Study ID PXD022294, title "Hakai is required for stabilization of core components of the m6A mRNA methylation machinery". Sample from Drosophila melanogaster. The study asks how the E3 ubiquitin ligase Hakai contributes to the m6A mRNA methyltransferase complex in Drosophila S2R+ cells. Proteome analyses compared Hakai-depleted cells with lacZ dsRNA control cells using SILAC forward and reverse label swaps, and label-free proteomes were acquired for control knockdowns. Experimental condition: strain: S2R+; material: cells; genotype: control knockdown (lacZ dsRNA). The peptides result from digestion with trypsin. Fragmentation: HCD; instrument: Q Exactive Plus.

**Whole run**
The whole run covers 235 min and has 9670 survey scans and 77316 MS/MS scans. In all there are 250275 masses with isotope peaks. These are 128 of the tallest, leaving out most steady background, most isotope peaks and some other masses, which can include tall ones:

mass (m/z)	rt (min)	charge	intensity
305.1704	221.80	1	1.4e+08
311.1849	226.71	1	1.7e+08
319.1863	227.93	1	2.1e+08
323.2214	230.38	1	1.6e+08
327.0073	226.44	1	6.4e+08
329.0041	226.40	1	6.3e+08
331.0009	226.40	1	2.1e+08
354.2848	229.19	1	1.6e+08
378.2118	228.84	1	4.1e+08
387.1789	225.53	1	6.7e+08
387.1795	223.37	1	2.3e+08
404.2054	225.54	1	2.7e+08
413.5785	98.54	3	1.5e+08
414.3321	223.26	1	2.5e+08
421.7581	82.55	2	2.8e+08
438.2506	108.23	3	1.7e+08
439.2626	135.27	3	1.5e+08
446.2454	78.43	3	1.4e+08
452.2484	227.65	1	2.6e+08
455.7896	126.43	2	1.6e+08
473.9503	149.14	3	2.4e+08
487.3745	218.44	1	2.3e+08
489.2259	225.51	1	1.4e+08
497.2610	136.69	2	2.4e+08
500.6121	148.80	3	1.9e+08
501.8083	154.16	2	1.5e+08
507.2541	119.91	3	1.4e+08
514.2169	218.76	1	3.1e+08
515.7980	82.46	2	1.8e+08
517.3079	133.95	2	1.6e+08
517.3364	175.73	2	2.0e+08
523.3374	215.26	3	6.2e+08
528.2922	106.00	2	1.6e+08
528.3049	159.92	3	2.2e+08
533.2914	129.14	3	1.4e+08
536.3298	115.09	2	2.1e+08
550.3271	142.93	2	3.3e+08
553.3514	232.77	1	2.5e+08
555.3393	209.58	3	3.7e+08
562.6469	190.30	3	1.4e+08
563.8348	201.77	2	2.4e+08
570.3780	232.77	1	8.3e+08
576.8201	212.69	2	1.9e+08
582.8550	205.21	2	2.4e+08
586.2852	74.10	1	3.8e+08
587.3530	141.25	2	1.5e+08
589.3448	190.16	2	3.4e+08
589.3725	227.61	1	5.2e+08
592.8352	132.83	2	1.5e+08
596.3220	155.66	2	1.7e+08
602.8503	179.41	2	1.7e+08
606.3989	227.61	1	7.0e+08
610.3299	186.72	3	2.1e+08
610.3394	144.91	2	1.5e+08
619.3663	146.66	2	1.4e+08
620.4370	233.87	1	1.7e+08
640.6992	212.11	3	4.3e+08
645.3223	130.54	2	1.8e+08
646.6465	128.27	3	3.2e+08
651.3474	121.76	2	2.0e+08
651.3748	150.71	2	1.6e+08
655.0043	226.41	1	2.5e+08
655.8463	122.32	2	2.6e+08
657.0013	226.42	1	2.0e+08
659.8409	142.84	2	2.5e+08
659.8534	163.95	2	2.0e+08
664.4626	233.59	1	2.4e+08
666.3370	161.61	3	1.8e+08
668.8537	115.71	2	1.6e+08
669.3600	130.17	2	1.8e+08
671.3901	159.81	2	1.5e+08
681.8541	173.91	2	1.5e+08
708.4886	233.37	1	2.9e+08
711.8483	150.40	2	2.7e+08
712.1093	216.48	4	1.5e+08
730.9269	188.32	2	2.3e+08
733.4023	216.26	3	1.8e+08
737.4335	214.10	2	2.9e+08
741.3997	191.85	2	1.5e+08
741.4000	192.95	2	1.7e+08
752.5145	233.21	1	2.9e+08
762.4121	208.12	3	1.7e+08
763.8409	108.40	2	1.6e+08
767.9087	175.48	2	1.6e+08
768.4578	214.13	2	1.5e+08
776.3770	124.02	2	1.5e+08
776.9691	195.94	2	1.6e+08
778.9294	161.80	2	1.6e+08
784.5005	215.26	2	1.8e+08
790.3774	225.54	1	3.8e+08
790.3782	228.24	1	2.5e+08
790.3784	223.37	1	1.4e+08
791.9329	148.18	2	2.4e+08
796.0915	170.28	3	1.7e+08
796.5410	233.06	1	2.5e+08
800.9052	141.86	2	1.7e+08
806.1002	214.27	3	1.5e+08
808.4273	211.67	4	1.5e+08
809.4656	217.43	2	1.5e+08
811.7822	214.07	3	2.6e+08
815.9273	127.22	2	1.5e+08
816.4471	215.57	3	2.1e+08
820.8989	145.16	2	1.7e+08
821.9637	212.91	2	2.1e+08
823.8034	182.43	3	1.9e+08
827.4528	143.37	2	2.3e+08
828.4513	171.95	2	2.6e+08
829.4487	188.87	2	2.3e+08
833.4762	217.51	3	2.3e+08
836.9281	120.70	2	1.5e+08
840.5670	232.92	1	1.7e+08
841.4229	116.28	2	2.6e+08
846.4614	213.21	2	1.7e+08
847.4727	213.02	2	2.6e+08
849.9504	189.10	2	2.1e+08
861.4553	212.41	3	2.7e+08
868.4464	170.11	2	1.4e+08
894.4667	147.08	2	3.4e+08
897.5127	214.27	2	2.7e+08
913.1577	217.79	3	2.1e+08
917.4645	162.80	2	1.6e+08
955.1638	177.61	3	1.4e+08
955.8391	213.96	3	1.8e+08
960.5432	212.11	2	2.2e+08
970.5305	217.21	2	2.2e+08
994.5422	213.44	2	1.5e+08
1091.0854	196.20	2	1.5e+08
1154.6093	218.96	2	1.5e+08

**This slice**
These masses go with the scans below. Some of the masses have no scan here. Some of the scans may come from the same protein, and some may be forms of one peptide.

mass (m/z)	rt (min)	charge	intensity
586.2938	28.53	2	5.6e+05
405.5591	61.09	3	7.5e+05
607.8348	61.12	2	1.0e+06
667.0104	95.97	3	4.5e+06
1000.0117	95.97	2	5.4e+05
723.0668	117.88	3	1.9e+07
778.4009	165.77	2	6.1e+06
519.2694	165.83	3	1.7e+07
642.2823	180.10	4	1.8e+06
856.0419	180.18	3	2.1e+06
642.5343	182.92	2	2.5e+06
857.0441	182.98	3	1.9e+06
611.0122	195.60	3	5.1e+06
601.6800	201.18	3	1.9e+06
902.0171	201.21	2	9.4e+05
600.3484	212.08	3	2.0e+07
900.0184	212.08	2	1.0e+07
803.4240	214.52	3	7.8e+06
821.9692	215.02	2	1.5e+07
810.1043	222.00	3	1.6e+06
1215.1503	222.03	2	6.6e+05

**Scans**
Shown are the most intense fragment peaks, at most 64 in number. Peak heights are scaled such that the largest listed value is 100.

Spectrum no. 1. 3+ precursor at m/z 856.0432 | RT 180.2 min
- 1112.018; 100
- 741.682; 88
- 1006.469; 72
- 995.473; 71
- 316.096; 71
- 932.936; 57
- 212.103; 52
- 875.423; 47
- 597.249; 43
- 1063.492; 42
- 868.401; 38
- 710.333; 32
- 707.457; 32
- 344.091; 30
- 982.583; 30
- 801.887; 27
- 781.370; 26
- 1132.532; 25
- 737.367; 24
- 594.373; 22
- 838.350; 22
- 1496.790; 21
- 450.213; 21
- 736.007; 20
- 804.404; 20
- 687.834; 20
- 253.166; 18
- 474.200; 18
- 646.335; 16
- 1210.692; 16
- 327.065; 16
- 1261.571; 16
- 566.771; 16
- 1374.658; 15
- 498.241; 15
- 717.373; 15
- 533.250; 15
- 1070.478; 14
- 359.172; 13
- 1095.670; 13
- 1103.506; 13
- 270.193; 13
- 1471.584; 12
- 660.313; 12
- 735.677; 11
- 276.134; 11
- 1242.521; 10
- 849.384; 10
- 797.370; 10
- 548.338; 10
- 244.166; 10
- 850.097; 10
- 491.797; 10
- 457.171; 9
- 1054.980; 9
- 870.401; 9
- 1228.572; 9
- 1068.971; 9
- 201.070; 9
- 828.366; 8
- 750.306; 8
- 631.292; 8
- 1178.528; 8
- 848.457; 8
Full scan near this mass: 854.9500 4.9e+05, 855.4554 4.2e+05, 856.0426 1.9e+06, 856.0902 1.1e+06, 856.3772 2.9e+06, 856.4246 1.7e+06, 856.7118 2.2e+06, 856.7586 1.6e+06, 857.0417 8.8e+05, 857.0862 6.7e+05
Peak labels: y5 = 660.313; y6 +H = 797.370; y8 +PT = 995.473; y8^2+ = 498.241; y9 +H = 1132.532; y9^2+ = 566.771; y10 +E = 1261.571; y10^2+ = 631.292; y11 +I = 1374.658; y11^2+ = 687.834; y12^2+ +V = 737.367; y13^2+ +E = 801.887; y14^2+ +F = 875.423; y15^2+ +D = 932.936; y16^2+ +F = 1006.469; y17^2+ +N = 1063.492; y18^2+ +P = 1112.018; y18^3+ = 741.682; b2 +DC[Nethylmaleimide] = 344.091; y2-H2O = 270.193; y17-NH3^2+ = 1054.980; y18-NH3^2+ = 1103.506; a2 = 316.096; int(PN) = 212.103; int(PNF) = 359.172; int(PNFD) = 474.200; int(PNFDFE) = 750.306
Interpretation: DC[Nethylmaleimide]PNFDFEVIEHPTHGSC[Nethylmaleimide]IR
Match probability: 0.99
Source protein: Pyridoxal-dependent decarboxylase domain-containing protein 1 (Dmel\CG1486, Q9VRG8)

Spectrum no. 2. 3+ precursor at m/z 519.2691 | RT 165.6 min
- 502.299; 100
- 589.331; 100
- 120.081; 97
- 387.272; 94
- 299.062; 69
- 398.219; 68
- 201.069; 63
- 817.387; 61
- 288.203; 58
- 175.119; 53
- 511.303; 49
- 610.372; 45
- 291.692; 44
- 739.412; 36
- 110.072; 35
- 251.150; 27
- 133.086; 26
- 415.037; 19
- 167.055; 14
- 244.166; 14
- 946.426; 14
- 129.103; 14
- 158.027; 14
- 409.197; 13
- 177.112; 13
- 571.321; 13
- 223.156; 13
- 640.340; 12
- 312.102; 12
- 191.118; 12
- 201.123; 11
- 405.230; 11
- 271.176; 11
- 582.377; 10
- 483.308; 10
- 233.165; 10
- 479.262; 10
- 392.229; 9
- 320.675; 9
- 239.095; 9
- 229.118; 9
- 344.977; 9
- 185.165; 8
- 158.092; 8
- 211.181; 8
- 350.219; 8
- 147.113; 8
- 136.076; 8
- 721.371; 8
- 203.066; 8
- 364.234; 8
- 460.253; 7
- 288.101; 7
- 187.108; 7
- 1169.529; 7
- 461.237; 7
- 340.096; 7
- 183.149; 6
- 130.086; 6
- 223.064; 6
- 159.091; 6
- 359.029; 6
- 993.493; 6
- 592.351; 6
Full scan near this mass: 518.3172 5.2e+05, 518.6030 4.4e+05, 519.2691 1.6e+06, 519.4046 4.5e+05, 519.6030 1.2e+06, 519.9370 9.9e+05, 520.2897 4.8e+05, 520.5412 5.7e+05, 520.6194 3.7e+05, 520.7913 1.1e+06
Peak labels: y1 +R = 175.119; y2 +L = 288.203; y3 +V = 387.272; y4 +D = 502.299; y5 +S = 589.331; y6 +C[Nethylmaleimide] = 817.387; y6^2+ = 409.197; y7 +E = 946.426; b3 +FIH = 398.219; b4 +L = 511.303; b5 +V = 610.372; b6 +E = 739.412; b9 +C[Nethylmaleimide]SD = 1169.529; y1-NH3 = 158.092; y2-NH3 = 271.176; y5-H2O = 571.321; a2 = 233.165; a4 = 483.308; a5 = 582.377; int(VE-CO) = 201.123; int(SD) = 203.066; int(IH-CO) = 223.156; int(VE) = 229.118; int(IH) = 251.150; int(HLV) = 350.219; int(IHL) = 364.234; int(HLVE) = 479.262; imm(H) = 110.072; imm(F) = 120.081
Interpretation: FIHLVEC[Nethylmaleimide]SDVLR
Match probability: 0.99
Source protein: Pyridoxal-dependent decarboxylase domain-containing protein 1 (Dmel\CG1486, Q9VRG8)

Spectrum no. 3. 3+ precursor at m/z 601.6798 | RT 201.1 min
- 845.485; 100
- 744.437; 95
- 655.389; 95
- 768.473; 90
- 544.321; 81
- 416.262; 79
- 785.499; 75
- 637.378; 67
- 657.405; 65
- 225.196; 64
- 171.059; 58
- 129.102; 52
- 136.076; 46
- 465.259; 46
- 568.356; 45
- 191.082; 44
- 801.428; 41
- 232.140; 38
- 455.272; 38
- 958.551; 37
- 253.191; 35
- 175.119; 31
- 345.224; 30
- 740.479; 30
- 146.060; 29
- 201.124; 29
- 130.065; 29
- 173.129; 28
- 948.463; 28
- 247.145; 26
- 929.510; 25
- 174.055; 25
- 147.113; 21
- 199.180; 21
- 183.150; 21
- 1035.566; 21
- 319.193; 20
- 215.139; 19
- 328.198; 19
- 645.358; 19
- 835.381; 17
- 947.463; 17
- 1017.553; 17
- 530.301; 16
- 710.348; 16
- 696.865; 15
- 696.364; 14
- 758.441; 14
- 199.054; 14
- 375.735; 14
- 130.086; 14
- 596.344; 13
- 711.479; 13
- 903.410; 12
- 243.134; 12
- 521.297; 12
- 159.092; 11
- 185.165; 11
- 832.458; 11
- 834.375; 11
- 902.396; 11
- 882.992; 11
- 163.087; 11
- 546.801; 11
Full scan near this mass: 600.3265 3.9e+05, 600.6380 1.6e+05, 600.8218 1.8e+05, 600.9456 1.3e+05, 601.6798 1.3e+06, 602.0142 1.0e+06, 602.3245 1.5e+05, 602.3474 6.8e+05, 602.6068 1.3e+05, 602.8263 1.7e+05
Peak labels: y1 +R = 175.119; y2 +G = 232.140; y3 +L = 345.224; y4 +A = 416.262; y5 +Q = 544.321; y6 +L = 657.405; y7 +S = 744.437; y8 +T = 845.485; y9 +W[Trp->Kynurenin] = 1035.566; b4 = 455.272; b5 +L = 568.356; b6 +S = 655.389; b6^2+ = 328.198; b7 +L = 768.473; b8 +W[Trp->Kynurenin] = 958.551; b9^2+ +T = 530.301; y9-H2O = 1017.553; b6-H2O = 637.378; b6-H2O^2+ = 319.193; b7-H2O^2+ = 375.735; b9-H2O^2+ = 521.297; a7 = 740.479; int(LS-CO) = 173.129; int(LS) = 201.124; imm(W) = 159.092
Interpretation: RLNALSLW[Trp->Kynurenin]TSLQALGR
Match probability: 0.90
Source protein: Pyridoxal-dependent decarboxylase domain-containing protein 1 (Dmel\CG1486, Q9VRG8)

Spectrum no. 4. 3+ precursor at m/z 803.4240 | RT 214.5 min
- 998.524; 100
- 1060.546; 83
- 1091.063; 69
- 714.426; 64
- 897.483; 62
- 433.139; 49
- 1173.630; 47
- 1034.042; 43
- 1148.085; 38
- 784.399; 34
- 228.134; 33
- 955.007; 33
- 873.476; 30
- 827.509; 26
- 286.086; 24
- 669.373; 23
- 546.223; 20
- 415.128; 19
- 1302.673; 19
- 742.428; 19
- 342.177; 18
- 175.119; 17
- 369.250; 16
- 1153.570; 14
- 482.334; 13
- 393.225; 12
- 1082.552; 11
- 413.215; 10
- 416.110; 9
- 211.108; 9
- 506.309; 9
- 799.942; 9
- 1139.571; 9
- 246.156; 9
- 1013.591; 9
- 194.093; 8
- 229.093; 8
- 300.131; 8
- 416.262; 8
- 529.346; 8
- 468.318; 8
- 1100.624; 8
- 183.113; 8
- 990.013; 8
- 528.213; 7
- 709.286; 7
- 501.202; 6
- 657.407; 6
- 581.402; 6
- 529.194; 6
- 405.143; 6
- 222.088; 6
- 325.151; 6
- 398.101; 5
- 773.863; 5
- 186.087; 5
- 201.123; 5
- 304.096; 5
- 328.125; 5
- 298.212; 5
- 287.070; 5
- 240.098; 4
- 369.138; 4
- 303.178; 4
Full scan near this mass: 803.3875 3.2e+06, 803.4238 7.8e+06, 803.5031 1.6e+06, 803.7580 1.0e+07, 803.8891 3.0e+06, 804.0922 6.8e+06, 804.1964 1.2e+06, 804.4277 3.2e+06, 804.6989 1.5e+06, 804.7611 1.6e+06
Peak labels: y1 +R = 175.119; y2 +Q = 303.178; y3 +L = 416.262; y4 +I = 529.346; y5 +Q = 657.407; y6 +G = 714.426; y7 +L = 827.509; y8 +W = 1013.591; y9 +S = 1100.624; y12^2+ +RLN = 742.428; y13^2+ +D = 799.942; y14^2+ +F = 873.476; y15^2+ +Y = 955.007; y16^2+ +S = 998.524; y17^2+ +A = 1034.042; y18^2+ +N = 1091.063; y19^2+ +N = 1148.085; b2 +IN = 228.134; b3 +N = 342.177; b4 +A = 413.215; y16-NH3^2+ = 990.013; y18-NH3^2+ = 1082.552; y19-NH3^2+ = 1139.571; b2-NH3 = 211.108; b3-NH3 = 325.151; int(NA) = 186.087; int(NN) = 229.093; int(NNA) = 300.131
Interpretation: INNASYFDRLNSWLGQILQR
Match probability: 0.99
Source protein: Pyridoxal-dependent decarboxylase domain-containing protein 1 (Dmel\CG1486, Q9VRG8)

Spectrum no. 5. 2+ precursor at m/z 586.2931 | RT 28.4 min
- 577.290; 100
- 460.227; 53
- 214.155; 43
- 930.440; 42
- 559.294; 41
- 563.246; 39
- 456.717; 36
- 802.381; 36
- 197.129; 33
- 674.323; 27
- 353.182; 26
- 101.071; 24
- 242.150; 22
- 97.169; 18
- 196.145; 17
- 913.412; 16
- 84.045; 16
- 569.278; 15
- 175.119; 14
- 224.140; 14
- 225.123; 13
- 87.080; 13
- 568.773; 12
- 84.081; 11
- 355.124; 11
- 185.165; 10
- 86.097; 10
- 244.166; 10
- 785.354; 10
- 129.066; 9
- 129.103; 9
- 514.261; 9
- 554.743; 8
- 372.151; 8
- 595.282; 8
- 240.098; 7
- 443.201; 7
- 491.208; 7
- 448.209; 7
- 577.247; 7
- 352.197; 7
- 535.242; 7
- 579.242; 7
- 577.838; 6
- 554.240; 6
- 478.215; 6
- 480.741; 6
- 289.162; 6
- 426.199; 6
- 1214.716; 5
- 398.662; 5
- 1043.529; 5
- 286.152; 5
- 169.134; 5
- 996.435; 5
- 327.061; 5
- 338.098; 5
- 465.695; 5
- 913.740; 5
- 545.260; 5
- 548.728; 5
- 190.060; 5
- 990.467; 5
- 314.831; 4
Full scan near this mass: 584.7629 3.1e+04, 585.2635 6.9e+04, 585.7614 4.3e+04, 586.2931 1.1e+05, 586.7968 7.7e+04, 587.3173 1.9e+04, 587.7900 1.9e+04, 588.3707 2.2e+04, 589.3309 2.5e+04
Peak labels: y1 +R = 175.119; y2 +N = 289.162; y4 +GN = 460.227; y5 +V = 559.294; y6 +D = 674.323; y7 +Q = 802.381; y8 +Q = 930.440; y9 +I = 1043.529; b2 +QI = 242.150; y4-NH3 = 443.201; y7-NH3 = 785.354; y8-NH3 = 913.412; y8-H2O^2+ = 456.717; b2-H2O = 224.140; b2-NH3 = 225.123; b3-H2O = 352.197; b3-NH3 = 353.182; b5-H2O = 595.282; a1 = 101.071; a2 = 214.155; precursor-H2O^2+ = 577.290; int(QQD) = 372.151; imm(Q-NH3) = 84.045; imm(L/I) = 86.097
Interpretation: QIQQDVGNNR
Match probability: 0.99
Source protein: Pyridoxal-dependent decarboxylase domain-containing protein 1 (Dmel\CG1486, Q9VRG8)

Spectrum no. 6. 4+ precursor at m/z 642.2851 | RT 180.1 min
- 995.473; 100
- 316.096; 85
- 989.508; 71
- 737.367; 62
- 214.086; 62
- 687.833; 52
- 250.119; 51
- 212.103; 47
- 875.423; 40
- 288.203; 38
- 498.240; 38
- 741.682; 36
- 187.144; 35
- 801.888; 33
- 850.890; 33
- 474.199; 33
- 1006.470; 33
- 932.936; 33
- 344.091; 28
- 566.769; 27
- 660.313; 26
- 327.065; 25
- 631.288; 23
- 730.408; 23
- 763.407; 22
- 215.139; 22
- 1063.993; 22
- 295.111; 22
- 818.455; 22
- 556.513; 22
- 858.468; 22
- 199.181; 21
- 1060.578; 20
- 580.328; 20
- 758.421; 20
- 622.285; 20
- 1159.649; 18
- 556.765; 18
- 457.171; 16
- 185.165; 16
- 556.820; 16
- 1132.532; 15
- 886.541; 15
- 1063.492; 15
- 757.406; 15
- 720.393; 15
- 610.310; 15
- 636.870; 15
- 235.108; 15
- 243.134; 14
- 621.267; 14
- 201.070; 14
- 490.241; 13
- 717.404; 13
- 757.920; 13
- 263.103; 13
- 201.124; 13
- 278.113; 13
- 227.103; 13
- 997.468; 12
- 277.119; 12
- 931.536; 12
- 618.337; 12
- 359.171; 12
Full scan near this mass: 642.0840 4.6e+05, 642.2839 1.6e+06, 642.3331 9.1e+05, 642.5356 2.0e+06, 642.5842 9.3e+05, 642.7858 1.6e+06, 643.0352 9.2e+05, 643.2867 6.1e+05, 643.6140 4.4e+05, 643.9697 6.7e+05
Same neutral mass as scan 1, at another charge and at about the same time. The peaks in common include that scan's y11^2+, y12^2+, y13^2+, y14^2+, y15^2+, y16^2+, y17^2+ and y18^3+.
Peak labels: y2 +IR = 288.203; y5 +GSC[Nethylmaleimide] = 660.313; y8 +PTH = 995.473; y8^2+ = 498.240; y9 +H = 1132.532; y9^2+ = 566.769; y10^2+ +E = 631.288; y11^2+ +I = 687.833; y12^2+ +V = 737.367; y13^2+ +E = 801.888; y14^2+ +F = 875.423; y15^2+ +D = 932.936; y16^2+ +F = 1006.470; y17^2+ +N = 1063.492; y18^3+ +P = 741.682; y18^4+ = 556.513; b2 +DC[Nethylmaleimide] = 344.091; y3-NH3^2+ = 250.119; y16-H2O^2+ = 997.468; a2 = 316.096; int(PN) = 212.103; int(IE-CO) = 215.139; int(FD-CO) = 235.108; int(IE) = 243.134; int(FD) = 263.103; int(FE) = 277.119; int(PNF) = 359.171; int(PNFD) = 474.199; int(PNFDF) = 621.267; y18^4+ 13C = 556.765; y17^2+ 13C = 1063.993
Interpretation: DC[Nethylmaleimide]PNFDFEVIEHPTHGSC[Nethylmaleimide]IR
Match probability: 0.99
Source protein: Pyridoxal-dependent decarboxylase domain-containing protein 1 (Dmel\CG1486, Q9VRG8)

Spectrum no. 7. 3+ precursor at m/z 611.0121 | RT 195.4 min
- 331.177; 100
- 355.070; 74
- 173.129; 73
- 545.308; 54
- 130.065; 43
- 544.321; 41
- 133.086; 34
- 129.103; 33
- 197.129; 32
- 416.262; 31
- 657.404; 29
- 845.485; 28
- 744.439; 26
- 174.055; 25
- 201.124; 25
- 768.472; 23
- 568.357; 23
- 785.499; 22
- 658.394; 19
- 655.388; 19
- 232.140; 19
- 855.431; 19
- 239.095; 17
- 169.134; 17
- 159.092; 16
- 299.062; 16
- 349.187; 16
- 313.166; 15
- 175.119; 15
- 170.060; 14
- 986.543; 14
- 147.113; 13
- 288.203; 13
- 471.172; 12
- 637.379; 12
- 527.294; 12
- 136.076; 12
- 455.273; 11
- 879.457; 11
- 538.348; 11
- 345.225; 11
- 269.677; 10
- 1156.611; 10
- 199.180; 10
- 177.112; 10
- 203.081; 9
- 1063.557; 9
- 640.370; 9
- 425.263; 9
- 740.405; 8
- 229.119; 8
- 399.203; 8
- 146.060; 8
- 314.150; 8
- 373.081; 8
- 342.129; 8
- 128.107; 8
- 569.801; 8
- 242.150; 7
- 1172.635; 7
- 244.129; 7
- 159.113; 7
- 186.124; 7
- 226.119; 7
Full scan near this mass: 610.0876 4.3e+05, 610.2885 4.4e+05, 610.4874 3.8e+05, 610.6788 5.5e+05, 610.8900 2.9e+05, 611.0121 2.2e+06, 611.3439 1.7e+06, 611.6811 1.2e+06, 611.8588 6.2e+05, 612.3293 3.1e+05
Relative to scan 3, the neutral mass is about 28.00 Da heavier. The peaks in common include that scan's y1, y2, y3, y4, y5, y6, y7 and y8. Shifted by that mass: that scan's b8 to 986.543, y9 to 1063.557.
Peak labels: y1 +R = 175.119; y2 +G = 232.140; y3 +L = 345.225; y4 +A = 416.262; y5 +Q = 544.321; y6 +L = 657.404; y7 +S = 744.439; y8 +T = 845.485; y9 +W[Dioxidation] = 1063.557; b4 = 455.273; b5 +L = 568.357; b6 +S = 655.388; b7 +L = 768.472; b8 +W[Dioxidation] = 986.543; y5-NH3 = 527.294; b6-H2O = 637.379; b10-H2O = 1156.611; int(ALG) = 242.150; imm(W) = 159.092
Interpretation: RLNALSLW[Dioxidation]TSLQALGR
Match probability: 0.90
Source protein: Pyridoxal-dependent decarboxylase domain-containing protein 1 (Dmel\CG1486, Q9VRG8)

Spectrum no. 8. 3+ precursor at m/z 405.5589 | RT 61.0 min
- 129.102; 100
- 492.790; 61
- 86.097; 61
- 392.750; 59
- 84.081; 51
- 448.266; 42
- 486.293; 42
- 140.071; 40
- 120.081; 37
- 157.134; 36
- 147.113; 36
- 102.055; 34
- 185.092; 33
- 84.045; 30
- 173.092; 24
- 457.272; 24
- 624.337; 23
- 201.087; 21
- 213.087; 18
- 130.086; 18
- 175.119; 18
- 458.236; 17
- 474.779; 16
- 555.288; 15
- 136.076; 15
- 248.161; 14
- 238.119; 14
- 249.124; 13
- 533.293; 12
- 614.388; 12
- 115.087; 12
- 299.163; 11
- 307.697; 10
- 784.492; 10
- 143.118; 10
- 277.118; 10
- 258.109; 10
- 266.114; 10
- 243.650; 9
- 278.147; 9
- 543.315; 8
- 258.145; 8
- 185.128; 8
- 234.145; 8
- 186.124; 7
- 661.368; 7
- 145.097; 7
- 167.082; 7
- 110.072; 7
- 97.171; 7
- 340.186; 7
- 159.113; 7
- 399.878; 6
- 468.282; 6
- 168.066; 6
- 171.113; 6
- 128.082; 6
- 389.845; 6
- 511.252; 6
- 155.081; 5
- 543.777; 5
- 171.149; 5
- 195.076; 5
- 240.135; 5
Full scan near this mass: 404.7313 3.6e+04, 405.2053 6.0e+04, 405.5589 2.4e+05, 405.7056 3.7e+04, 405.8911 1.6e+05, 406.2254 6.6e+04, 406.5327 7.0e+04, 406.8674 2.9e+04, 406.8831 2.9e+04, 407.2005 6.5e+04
Peak labels: y1 +K = 147.113; y4 +PLE = 486.293; y4^2+ = 243.650; y5 +K = 614.388; y5^2+ = 307.697; y7 +GL = 784.492; y7^2+ = 392.750; y8^2+ +E = 457.272; y9^2+ +A = 492.790; y10^2+ +T = 543.315; y1-H2O = 129.102; y1-NH3 = 130.086; y2-H2O = 258.145; y4-H2O = 468.282; y8-H2O^2+ = 448.266; b2-H2O = 213.087; a1 = 102.055; int(AEG) = 258.109; int(PLE) = 340.186; imm(E-H2O) = 84.045; imm(K-NH3) = 84.081; imm(L/I) = 86.097
Interpretation: ETAEGLKPLEK
Match probability: 0.99
Source protein: Pyridoxal-dependent decarboxylase domain-containing protein 1 (Dmel\CG1486, Q9VRG8)

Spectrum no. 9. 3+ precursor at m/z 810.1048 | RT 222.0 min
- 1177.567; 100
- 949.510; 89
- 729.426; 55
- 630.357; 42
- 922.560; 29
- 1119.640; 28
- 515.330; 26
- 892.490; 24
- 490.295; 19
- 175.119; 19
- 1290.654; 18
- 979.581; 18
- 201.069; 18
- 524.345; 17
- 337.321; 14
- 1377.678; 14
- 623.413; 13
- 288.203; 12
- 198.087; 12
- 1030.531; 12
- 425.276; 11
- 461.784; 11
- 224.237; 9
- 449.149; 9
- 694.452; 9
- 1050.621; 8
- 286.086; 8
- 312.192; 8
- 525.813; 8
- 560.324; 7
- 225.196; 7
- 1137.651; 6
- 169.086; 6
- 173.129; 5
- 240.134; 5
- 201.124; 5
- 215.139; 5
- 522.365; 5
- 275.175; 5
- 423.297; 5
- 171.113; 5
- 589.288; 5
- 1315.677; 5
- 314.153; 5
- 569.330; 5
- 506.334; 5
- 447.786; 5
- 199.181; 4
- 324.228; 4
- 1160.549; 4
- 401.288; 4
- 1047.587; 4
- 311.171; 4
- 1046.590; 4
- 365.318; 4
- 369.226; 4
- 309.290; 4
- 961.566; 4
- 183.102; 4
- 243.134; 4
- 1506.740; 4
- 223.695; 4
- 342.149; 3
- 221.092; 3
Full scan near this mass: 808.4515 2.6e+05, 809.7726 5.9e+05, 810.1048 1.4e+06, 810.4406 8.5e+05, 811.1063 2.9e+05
Peak labels: y1 +R = 175.119; y2 +L = 288.203; y3 +L = 401.288; y4 +N = 515.330; y5 +D = 630.357; y6 +V = 729.426; y7 +Y = 892.490; y8 +G = 949.510; y9 +C[Nethylmaleimide] = 1177.567; y9^2+ = 589.288; y10 +L = 1290.654; y11 +S = 1377.678; b3 +TPL = 312.192; b4 +L = 425.276; b5 +V = 524.345; b6 +V = 623.413; b7 +A = 694.452; b9 +DI = 922.560; b10 +G = 979.581; b11 +A = 1050.621; b12 +S = 1137.651; y9-NH3 = 1160.549; b5-H2O = 506.334; b10-H2O = 961.566; b12-H2O = 1119.640; a2 = 171.113; int(SL-CO) = 173.129; int(SL) = 201.124; int(GY) = 221.092; int(C[Nethylmaleimide]G) = 286.086; int(LC[Nethylmaleimide]-CO) = 314.153; int(PLL) = 324.228; int(LC[Nethylmaleimide]) = 342.149; int(PLLV) = 423.297; int(C[Nethylmaleimide]GY) = 449.149; int(PLLVV) = 522.365
Interpretation: TPLLVVADIGASLC[Nethylmaleimide]GYVDNLLR selected as M+1
Match probability: 0.98
Source protein: Pyridoxal-dependent decarboxylase domain-containing protein 1 (Dmel\CG1486, Q9VRG8)

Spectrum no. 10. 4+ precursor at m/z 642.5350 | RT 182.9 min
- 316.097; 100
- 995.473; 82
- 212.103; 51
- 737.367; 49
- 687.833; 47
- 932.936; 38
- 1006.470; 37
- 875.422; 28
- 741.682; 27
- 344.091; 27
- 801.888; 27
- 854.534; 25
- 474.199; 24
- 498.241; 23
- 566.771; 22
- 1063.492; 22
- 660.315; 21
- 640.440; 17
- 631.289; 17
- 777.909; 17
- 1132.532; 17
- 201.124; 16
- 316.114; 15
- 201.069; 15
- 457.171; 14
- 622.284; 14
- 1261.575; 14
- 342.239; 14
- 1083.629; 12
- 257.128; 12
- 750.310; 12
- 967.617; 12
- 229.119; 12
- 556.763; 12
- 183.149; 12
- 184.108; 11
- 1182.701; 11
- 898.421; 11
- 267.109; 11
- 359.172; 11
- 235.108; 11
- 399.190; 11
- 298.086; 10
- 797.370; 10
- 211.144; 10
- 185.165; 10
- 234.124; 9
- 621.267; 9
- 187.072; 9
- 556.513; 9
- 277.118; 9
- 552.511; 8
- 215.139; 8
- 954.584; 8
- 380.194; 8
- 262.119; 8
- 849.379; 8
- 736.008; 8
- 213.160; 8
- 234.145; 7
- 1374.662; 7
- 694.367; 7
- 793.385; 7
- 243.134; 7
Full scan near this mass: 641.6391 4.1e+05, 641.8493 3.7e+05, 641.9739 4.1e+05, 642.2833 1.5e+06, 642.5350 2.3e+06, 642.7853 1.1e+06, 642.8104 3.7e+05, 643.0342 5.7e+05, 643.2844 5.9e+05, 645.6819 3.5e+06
Peak labels: y5 = 660.315; y6 +H = 797.370; y6^2+ = 399.190; y7 +T = 898.421; y8 +P = 995.473; y8^2+ = 498.241; y9 +H = 1132.532; y9^2+ = 566.771; y10 +E = 1261.575; y10^2+ = 631.289; y11 +I = 1374.662; y11^2+ = 687.833; y12^2+ +V = 737.367; y13^2+ +E = 801.888; y14^2+ +F = 875.422; y15^2+ +D = 932.936; y16^2+ +F = 1006.470; y17^2+ +N = 1063.492; y18^3+ +P = 741.682; y18^4+ = 556.513; b2 +DC[Nethylmaleimide] = 344.091; a2 = 316.097; int(PN-CO) = 184.108; int(VI-CO) = 185.165; int(EV-CO) = 201.124; int(PN) = 212.103; int(VI) = 213.160; int(IE-CO) = 215.139; int(EV) = 229.119; int(NF-CO) = 234.124; int(IE) = 243.134; int(NF) = 262.119; int(EH) = 267.109; int(FE) = 277.118; int(PNF) = 359.172; int(IEH) = 380.194; int(PNFD) = 474.199; int(PNFDF) = 621.267; int(PNFDFE) = 750.310; y18^4+ 13C = 556.763
Interpretation: DC[Nethylmaleimide]PNFDFEVIEHPTHGSC[Nethylmaleimide]IR selected as M+1
Match probability: 0.99
Source protein: Pyridoxal-dependent decarboxylase domain-containing protein 1 (Dmel\CG1486, Q9VRG8)

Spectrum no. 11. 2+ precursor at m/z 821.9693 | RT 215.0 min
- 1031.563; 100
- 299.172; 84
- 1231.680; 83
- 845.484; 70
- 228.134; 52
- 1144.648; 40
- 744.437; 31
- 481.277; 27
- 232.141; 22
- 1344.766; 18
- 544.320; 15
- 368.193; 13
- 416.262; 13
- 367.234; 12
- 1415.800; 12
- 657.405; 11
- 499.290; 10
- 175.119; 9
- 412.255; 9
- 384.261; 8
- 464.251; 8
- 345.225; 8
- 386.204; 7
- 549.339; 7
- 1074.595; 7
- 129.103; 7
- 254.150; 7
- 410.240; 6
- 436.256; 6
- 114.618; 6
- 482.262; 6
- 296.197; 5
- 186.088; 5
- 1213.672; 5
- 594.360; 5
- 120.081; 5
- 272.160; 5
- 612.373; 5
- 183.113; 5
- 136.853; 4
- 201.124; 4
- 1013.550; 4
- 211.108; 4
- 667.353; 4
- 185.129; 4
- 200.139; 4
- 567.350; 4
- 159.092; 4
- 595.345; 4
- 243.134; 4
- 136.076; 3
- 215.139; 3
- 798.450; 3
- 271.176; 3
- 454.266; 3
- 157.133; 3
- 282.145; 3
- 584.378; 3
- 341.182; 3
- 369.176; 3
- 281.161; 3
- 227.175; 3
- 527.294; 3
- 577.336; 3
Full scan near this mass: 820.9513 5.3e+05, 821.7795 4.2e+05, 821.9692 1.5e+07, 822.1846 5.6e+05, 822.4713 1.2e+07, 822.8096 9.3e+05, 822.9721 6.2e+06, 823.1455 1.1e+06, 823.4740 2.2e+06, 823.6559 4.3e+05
Relative to scan 3, the neutral mass is about 160.09 Da lighter. Recurring here: that scan's y1, y2, y3, y4, y5, y6, y7 and y8. Shifted by that mass: scan 3's b8 to 798.450 (b7 here).
Peak labels: y1 +R = 175.119; y2 +G = 232.141; y3 +L = 345.225; y4 +A = 416.262; y5 +Q = 544.320; y6 +L = 657.405; y7 +S = 744.437; y8 +T = 845.484; y9 +W = 1031.563; y10 +L = 1144.648; y11 +S = 1231.680; y12 +L = 1344.766; y13 +A = 1415.800; b2 +LN = 228.134; b3 +A = 299.172; b4 +L = 412.255; b5 +S = 499.290; b6 +L = 612.373; b7 +W = 798.450; y5-NH3 = 527.294; y9-H2O = 1013.550; y11-H2O = 1213.672; b2-NH3 = 211.108; b3-H2O = 281.161; b3-NH3 = 282.145; b5-H2O = 481.277; b5-NH3 = 482.262; b6-H2O = 594.360; b6-NH3 = 595.345; a2 = 200.139; a3 = 271.176; a4 = 384.261; a6 = 584.378; int(AL-CO) = 157.133; int(LS-H2O) = 183.113; int(AL) = 185.129; int(NA) = 186.088; int(LS) = 201.124; int(ALS-H2O) = 254.150; int(ALS) = 272.160; int(NALS) = 386.204; imm(W) = 159.092
Interpretation: LNALSLWTSLQALGR
Match probability: 0.99
Source protein: Pyridoxal-dependent decarboxylase domain-containing protein 1 (Dmel\CG1486, Q9VRG8)

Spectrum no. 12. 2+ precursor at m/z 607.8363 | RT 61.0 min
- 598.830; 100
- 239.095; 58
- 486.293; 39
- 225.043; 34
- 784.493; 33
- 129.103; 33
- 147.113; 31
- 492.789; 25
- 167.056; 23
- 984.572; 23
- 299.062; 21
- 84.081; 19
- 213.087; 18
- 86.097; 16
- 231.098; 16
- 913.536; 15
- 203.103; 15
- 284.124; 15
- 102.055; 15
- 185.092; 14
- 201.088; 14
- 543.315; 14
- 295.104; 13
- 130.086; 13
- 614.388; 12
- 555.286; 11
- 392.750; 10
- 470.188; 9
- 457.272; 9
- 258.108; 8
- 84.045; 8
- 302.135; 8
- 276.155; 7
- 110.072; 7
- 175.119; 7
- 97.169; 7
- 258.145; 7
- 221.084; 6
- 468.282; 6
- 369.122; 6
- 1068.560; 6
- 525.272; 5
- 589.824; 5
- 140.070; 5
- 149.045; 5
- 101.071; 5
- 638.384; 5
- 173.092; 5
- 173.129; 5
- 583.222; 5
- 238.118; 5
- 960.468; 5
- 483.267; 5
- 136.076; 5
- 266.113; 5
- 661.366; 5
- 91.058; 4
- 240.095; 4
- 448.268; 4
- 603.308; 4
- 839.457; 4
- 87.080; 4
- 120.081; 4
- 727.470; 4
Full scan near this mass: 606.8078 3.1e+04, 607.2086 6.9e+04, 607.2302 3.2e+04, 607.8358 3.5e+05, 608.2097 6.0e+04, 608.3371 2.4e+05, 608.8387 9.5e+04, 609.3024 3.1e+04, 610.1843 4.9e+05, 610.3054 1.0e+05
Same neutral mass as scan 8, at another charge and at about the same time. The peaks in common include that scan's y1, y4, y5, y7, y7^2+, y8^2+, y9^2+ and y10^2+.
Peak labels: y1 +K = 147.113; y2 +E = 276.155; y4 +PL = 486.293; y5 +K = 614.388; y6 +L = 727.470; y7 +G = 784.493; y7^2+ = 392.750; y8 +E = 913.536; y8^2+ = 457.272; y9 +A = 984.572; y9^2+ = 492.789; y10^2+ +T = 543.315; b2 +ET = 231.098; b3 +A = 302.135; b10 = 1068.560; y1-H2O = 129.103; y1-NH3 = 130.086; y2-H2O = 258.145; y4-H2O = 468.282; y8-H2O^2+ = 448.268; b2-H2O = 213.087; b3-H2O = 284.124; b5-H2O = 470.188; a1 = 102.055; a2 = 203.103; precursor-H2O^2+ = 598.830; int(TA) = 173.092; int(AE) = 201.088; int(AEG) = 258.108; imm(E-H2O) = 84.045; imm(K-NH3) = 84.081; imm(L/I) = 86.097
Interpretation: ETAEGLKPLEK
Match probability: 0.99
Source protein: Pyridoxal-dependent decarboxylase domain-containing protein 1 (Dmel\CG1486, Q9VRG8)

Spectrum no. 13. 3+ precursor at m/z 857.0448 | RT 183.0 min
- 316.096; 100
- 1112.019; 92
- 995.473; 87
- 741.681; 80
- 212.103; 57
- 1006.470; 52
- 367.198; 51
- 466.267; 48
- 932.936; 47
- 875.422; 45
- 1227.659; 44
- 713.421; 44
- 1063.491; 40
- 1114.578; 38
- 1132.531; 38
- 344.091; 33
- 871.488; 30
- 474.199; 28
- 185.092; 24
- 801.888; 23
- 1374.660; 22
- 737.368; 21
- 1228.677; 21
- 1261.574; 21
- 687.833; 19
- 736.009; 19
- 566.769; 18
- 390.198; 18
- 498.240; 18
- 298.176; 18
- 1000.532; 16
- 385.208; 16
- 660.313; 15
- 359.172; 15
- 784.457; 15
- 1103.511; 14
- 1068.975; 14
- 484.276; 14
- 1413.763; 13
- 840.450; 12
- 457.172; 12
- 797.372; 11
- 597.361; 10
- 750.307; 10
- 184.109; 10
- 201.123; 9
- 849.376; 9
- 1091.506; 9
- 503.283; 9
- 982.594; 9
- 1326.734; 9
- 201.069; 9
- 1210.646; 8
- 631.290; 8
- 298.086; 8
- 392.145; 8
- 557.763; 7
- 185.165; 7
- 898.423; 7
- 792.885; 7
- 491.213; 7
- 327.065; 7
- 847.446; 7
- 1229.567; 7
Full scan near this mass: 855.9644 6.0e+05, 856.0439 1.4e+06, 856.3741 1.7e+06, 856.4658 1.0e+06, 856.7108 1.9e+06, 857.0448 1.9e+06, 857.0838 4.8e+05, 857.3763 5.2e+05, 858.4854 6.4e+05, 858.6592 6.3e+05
Peak labels: y5 = 660.313; y6 +H = 797.372; y7 +T = 898.423; y8 +P = 995.473; y8^2+ = 498.240; y9 +H = 1132.531; y9^2+ = 566.769; y10 +E = 1261.574; y10^2+ = 631.290; y11 +I = 1374.660; y11^2+ = 687.833; y12^2+ +V = 737.368; y13^2+ +E = 801.888; y14^2+ +F = 875.422; y15^2+ +D = 932.936; y16^2+ +F = 1006.470; y17^2+ +N = 1063.491; y18^2+ +P = 1112.019; y18^3+ = 741.681; b2 +DC[Nethylmaleimide] = 344.091; y9-H2O^2+ = 557.763; y13-H2O^2+ = 792.885; y18-NH3^2+ = 1103.511; a2 = 316.096; int(PN-CO) = 184.109; int(PN) = 212.103; int(PNF) = 359.172; int(DFE) = 392.145; int(PNFD) = 474.199; int(DFEV) = 491.213; int(PNFDFE) = 750.307
Interpretation: DC[Nethylmaleimide]PNFDFEVIEHPTHGSC[Nethylmaleimide]IR selected as M+3
Match probability: 0.99
Source protein: Pyridoxal-dependent decarboxylase domain-containing protein 1 (Dmel\CG1486, Q9VRG8)

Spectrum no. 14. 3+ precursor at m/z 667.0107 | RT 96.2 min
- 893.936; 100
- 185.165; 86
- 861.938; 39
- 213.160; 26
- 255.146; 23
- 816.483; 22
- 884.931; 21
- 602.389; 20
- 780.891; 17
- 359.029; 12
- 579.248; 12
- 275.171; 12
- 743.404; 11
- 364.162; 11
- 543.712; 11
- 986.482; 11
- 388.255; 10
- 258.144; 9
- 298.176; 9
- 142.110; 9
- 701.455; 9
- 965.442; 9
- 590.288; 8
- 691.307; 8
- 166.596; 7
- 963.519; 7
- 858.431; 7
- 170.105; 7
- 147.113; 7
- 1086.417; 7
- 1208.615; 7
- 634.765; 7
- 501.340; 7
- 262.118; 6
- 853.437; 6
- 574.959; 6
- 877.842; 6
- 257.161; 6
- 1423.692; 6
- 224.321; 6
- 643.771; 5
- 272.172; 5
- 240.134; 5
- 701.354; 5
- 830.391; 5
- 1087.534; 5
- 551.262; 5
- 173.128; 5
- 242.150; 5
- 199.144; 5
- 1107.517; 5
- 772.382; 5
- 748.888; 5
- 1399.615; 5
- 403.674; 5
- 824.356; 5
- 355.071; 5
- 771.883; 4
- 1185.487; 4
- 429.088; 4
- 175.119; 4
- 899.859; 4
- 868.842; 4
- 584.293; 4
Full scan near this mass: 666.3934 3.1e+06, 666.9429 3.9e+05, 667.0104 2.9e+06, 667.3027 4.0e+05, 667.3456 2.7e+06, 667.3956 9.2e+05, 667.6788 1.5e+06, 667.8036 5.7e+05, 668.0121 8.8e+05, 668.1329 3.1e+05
Peak labels: y1 +K = 147.113; y2 +Q = 275.171; y3 +L = 388.255; y4 +L = 501.340; y5 +T = 602.389; y6 +V = 701.455; y7 +D = 816.483; y8 +M[Oxidation] = 963.519; y11 +SGT = 1208.615; y14^2+ +HSQ = 780.891; y16^2+ +PE = 893.936; b2 +VI = 213.160; y2-H2O = 257.161; y2-NH3 = 258.144; y14-CH4SO^2+ = 748.888; y14-H2O^2+ = 771.883; y14-NH3^2+ = 772.382; y16-CH4SO^2+ = 861.938; y16-H2O^2+ = 884.931; a2 = 185.165; int(LQ) = 242.150; int(PEH) = 364.162; int(PEHSQ) = 579.248
Interpretation: VIPEHSQSGTM[Oxidation]DVTLLQK
Match probability: 0.99
Source protein: Pyridoxal-dependent decarboxylase domain-containing protein 1 (Dmel\CG1486, Q9VRG8)

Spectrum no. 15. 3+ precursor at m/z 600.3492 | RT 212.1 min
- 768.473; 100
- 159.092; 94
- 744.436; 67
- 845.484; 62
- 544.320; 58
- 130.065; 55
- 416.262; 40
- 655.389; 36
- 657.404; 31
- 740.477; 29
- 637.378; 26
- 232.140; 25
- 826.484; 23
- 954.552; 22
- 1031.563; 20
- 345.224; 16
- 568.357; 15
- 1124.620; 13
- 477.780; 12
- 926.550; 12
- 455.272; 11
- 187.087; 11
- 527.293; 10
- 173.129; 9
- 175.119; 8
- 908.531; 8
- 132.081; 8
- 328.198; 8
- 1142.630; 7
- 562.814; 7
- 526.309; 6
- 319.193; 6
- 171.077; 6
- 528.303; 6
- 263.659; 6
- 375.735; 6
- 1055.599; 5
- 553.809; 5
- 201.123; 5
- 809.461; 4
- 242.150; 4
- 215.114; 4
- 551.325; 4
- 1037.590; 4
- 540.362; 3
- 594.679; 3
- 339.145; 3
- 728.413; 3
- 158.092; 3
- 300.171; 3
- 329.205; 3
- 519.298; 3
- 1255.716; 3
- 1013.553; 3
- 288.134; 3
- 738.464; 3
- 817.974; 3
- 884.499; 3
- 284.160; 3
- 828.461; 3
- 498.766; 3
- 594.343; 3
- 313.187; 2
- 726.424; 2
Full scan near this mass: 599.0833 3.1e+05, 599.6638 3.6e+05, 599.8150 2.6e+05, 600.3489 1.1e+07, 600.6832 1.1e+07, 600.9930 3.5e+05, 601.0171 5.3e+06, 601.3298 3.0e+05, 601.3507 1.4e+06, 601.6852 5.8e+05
Against scan 3, the neutral mass is about 3.99 Da lighter. Recurring here: scan 3's y1, y2, y3, y4, y5, y6, y7 and y8. Moved by the same mass, divided by the ion's charge: that scan's b8 to 954.552, b9^2+ to 528.303, y9 to 1031.563.
Peak labels: y1 +R = 175.119; y2 +G = 232.140; y3 +L = 345.224; y4 +A = 416.262; y5 +Q = 544.320; y6 +L = 657.404; y6^2+ = 329.205; y7 +S = 744.436; y8 +T = 845.484; y9 +W = 1031.563; b4 = 455.272; b5 +L = 568.357; b6 +S = 655.389; b6^2+ = 328.198; b7 +L = 768.473; b8 +W = 954.552; b8^2+ = 477.780; b9 +T = 1055.599; b9^2+ = 528.303; b10 +S = 1142.630; b11 +L = 1255.716; y1-NH3 = 158.092; y2-NH3 = 215.114; y5-NH3 = 527.293; y7-H2O = 726.424; y8-NH3 = 828.461; y9-H2O = 1013.553; b5-NH3 = 551.325; b6-H2O = 637.378; b6-H2O^2+ = 319.193; b7-H2O^2+ = 375.735; b9-H2O = 1037.590; b9-H2O^2+ = 519.298; b10-H2O = 1124.620; b10-H2O^2+ = 562.814; a5 = 540.362; a7 = 740.477; precursor-H2O^3+ = 594.343; int(LS-CO) = 173.129; int(LS) = 201.123; int(LQ) = 242.150; int(WT) = 288.134; int(LW) = 300.171; int(LQA) = 313.187; imm(W) = 159.092; precursor-H2O^3+ 13C = 594.679
Interpretation: RLNALSLWTSLQALGR
Match probability: 0.99
Source protein: Pyridoxal-dependent decarboxylase domain-containing protein 1 (Dmel\CG1486, Q9VRG8)

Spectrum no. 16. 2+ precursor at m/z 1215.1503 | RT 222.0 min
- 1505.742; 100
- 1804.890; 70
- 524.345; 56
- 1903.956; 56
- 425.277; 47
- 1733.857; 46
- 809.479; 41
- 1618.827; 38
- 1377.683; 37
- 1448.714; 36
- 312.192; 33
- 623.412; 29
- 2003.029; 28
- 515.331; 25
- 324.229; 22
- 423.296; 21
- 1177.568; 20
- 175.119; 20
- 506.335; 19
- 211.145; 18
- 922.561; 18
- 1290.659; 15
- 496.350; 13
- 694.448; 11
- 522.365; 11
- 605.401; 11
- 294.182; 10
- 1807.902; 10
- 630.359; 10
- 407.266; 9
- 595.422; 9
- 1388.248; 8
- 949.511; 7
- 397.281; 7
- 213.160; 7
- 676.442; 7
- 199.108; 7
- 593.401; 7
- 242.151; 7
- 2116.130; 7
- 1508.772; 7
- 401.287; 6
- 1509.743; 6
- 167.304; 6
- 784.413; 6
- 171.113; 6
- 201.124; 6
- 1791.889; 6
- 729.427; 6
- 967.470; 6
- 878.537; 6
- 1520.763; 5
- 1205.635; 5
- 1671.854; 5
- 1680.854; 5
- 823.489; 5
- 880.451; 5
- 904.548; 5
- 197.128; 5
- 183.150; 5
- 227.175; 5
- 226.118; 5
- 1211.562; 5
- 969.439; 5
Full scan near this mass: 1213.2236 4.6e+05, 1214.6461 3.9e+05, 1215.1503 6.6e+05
Peak labels: y1 +R = 175.119; y3 +LL = 401.287; y4 +N = 515.331; y5 +D = 630.359; y6 +V = 729.427; y8 +GY = 949.511; y9 +C[Nethylmaleimide] = 1177.568; y10 +L = 1290.659; y11 +S = 1377.683; y12 +A = 1448.714; y13 +G = 1505.742; y14 +I = 1618.827; y15 +D = 1733.857; y16 +A = 1804.890; y17 +V = 1903.956; y18 +V = 2003.029; b2 +TP = 199.108; b3 +L = 312.192; b4 +L = 425.277; b5 +V = 524.345; b6 +V = 623.412; b7 +A = 694.448; b8 +D = 809.479; b9 +I = 922.561; b3-H2O = 294.182; b4-H2O = 407.266; b5-H2O = 506.335; b6-H2O = 605.401; b7-H2O = 676.442; b9-H2O = 904.548; b16-H2O = 1680.854; a2 = 171.113; a4 = 397.281; a5 = 496.350; a6 = 595.422; precursor-NH3^2+ = 1205.635; int(PL-CO) = 183.150; int(SL) = 201.124; int(PL) = 211.145; int(LV) = 213.160; int(LL) = 227.175; int(IGA) = 242.151; int(PLL) = 324.229; int(PLLV) = 423.296; int(PLLVV) = 522.365; int(PLLVVA) = 593.401
Interpretation: TPLLVVADIGASLC[Nethylmaleimide]GYVDNLLR selected as M+2
Match probability: 0.99
Source protein: Pyridoxal-dependent decarboxylase domain-containing protein 1 (Dmel\CG1486, Q9VRG8)

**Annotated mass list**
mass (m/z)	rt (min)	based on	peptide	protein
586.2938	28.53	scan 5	QIQQDVGNNR	Pyridoxal-dependent decarboxylase domain-containing protein 1 (Q9VRG8)
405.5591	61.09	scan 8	ETAEGLKPLEK	Pyridoxal-dependent decarboxylase domain-containing protein 1 (Q9VRG8)
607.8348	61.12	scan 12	ETAEGLKPLEK	Pyridoxal-dependent decarboxylase domain-containing protein 1 (Q9VRG8)
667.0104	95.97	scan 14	VIPEHSQSGTM[Oxidation]DVTLLQK	Pyridoxal-dependent decarboxylase domain-containing protein 1 (Q9VRG8)
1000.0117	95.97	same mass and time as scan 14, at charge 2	VIPEHSQSGTM[Oxidation]DVTLLQK	Pyridoxal-dependent decarboxylase domain-containing protein 1 (Q9VRG8)
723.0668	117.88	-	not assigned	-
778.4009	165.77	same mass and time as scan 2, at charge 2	FIHLVEC[Nethylmaleimide]SDVLR	Pyridoxal-dependent decarboxylase domain-containing protein 1 (Q9VRG8)
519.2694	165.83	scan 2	FIHLVEC[Nethylmaleimide]SDVLR	Pyridoxal-dependent decarboxylase domain-containing protein 1 (Q9VRG8)
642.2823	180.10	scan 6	DC[Nethylmaleimide]PNFDFEVIEHPTHGSC[Nethylmaleimide]IR	Pyridoxal-dependent decarboxylase domain-containing protein 1 (Q9VRG8)
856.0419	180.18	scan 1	DC[Nethylmaleimide]PNFDFEVIEHPTHGSC[Nethylmaleimide]IR	Pyridoxal-dependent decarboxylase domain-containing protein 1 (Q9VRG8)
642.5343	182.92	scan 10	DC[Nethylmaleimide]PNFDFEVIEHPTHGSC[Nethylmaleimide]IR selected as M+1	Pyridoxal-dependent decarboxylase domain-containing protein 1 (Q9VRG8)
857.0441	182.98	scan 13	DC[Nethylmaleimide]PNFDFEVIEHPTHGSC[Nethylmaleimide]IR selected as M+3	Pyridoxal-dependent decarboxylase domain-containing protein 1 (Q9VRG8)
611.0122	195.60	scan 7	RLNALSLW[Dioxidation]TSLQALGR	Pyridoxal-dependent decarboxylase domain-containing protein 1 (Q9VRG8)
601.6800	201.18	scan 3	RLNALSLW[Trp->Kynurenin]TSLQALGR	Pyridoxal-dependent decarboxylase domain-containing protein 1 (Q9VRG8)
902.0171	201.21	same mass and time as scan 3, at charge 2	RLNALSLW[Trp->Kynurenin]TSLQALGR	Pyridoxal-dependent decarboxylase domain-containing protein 1 (Q9VRG8)
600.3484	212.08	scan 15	RLNALSLWTSLQALGR	Pyridoxal-dependent decarboxylase domain-containing protein 1 (Q9VRG8)
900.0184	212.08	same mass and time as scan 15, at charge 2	RLNALSLWTSLQALGR	Pyridoxal-dependent decarboxylase domain-containing protein 1 (Q9VRG8)
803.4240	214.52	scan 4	INNASYFDRLNSWLGQILQR	Pyridoxal-dependent decarboxylase domain-containing protein 1 (Q9VRG8)
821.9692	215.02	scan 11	LNALSLWTSLQALGR	Pyridoxal-dependent decarboxylase domain-containing protein 1 (Q9VRG8)
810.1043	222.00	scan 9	TPLLVVADIGASLC[Nethylmaleimide]GYVDNLLR selected as M+1	Pyridoxal-dependent decarboxylase domain-containing protein 1 (Q9VRG8)
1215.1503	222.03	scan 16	TPLLVVADIGASLC[Nethylmaleimide]GYVDNLLR selected as M+2	Pyridoxal-dependent decarboxylase domain-containing protein 1 (Q9VRG8)

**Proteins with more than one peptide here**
- Scans 1, 2, 3, 4, 5, 6, 7, 8, 9, 10, 11, 12, 13, 14, 15 and 16: 9 peptides of Pyridoxal-dependent decarboxylase domain-containing protein 1 (Dmel\CG1486, Q9VRG8). These scans cover residues 237-286, 363-378, 468-518 and 560-571 of its 852 residues.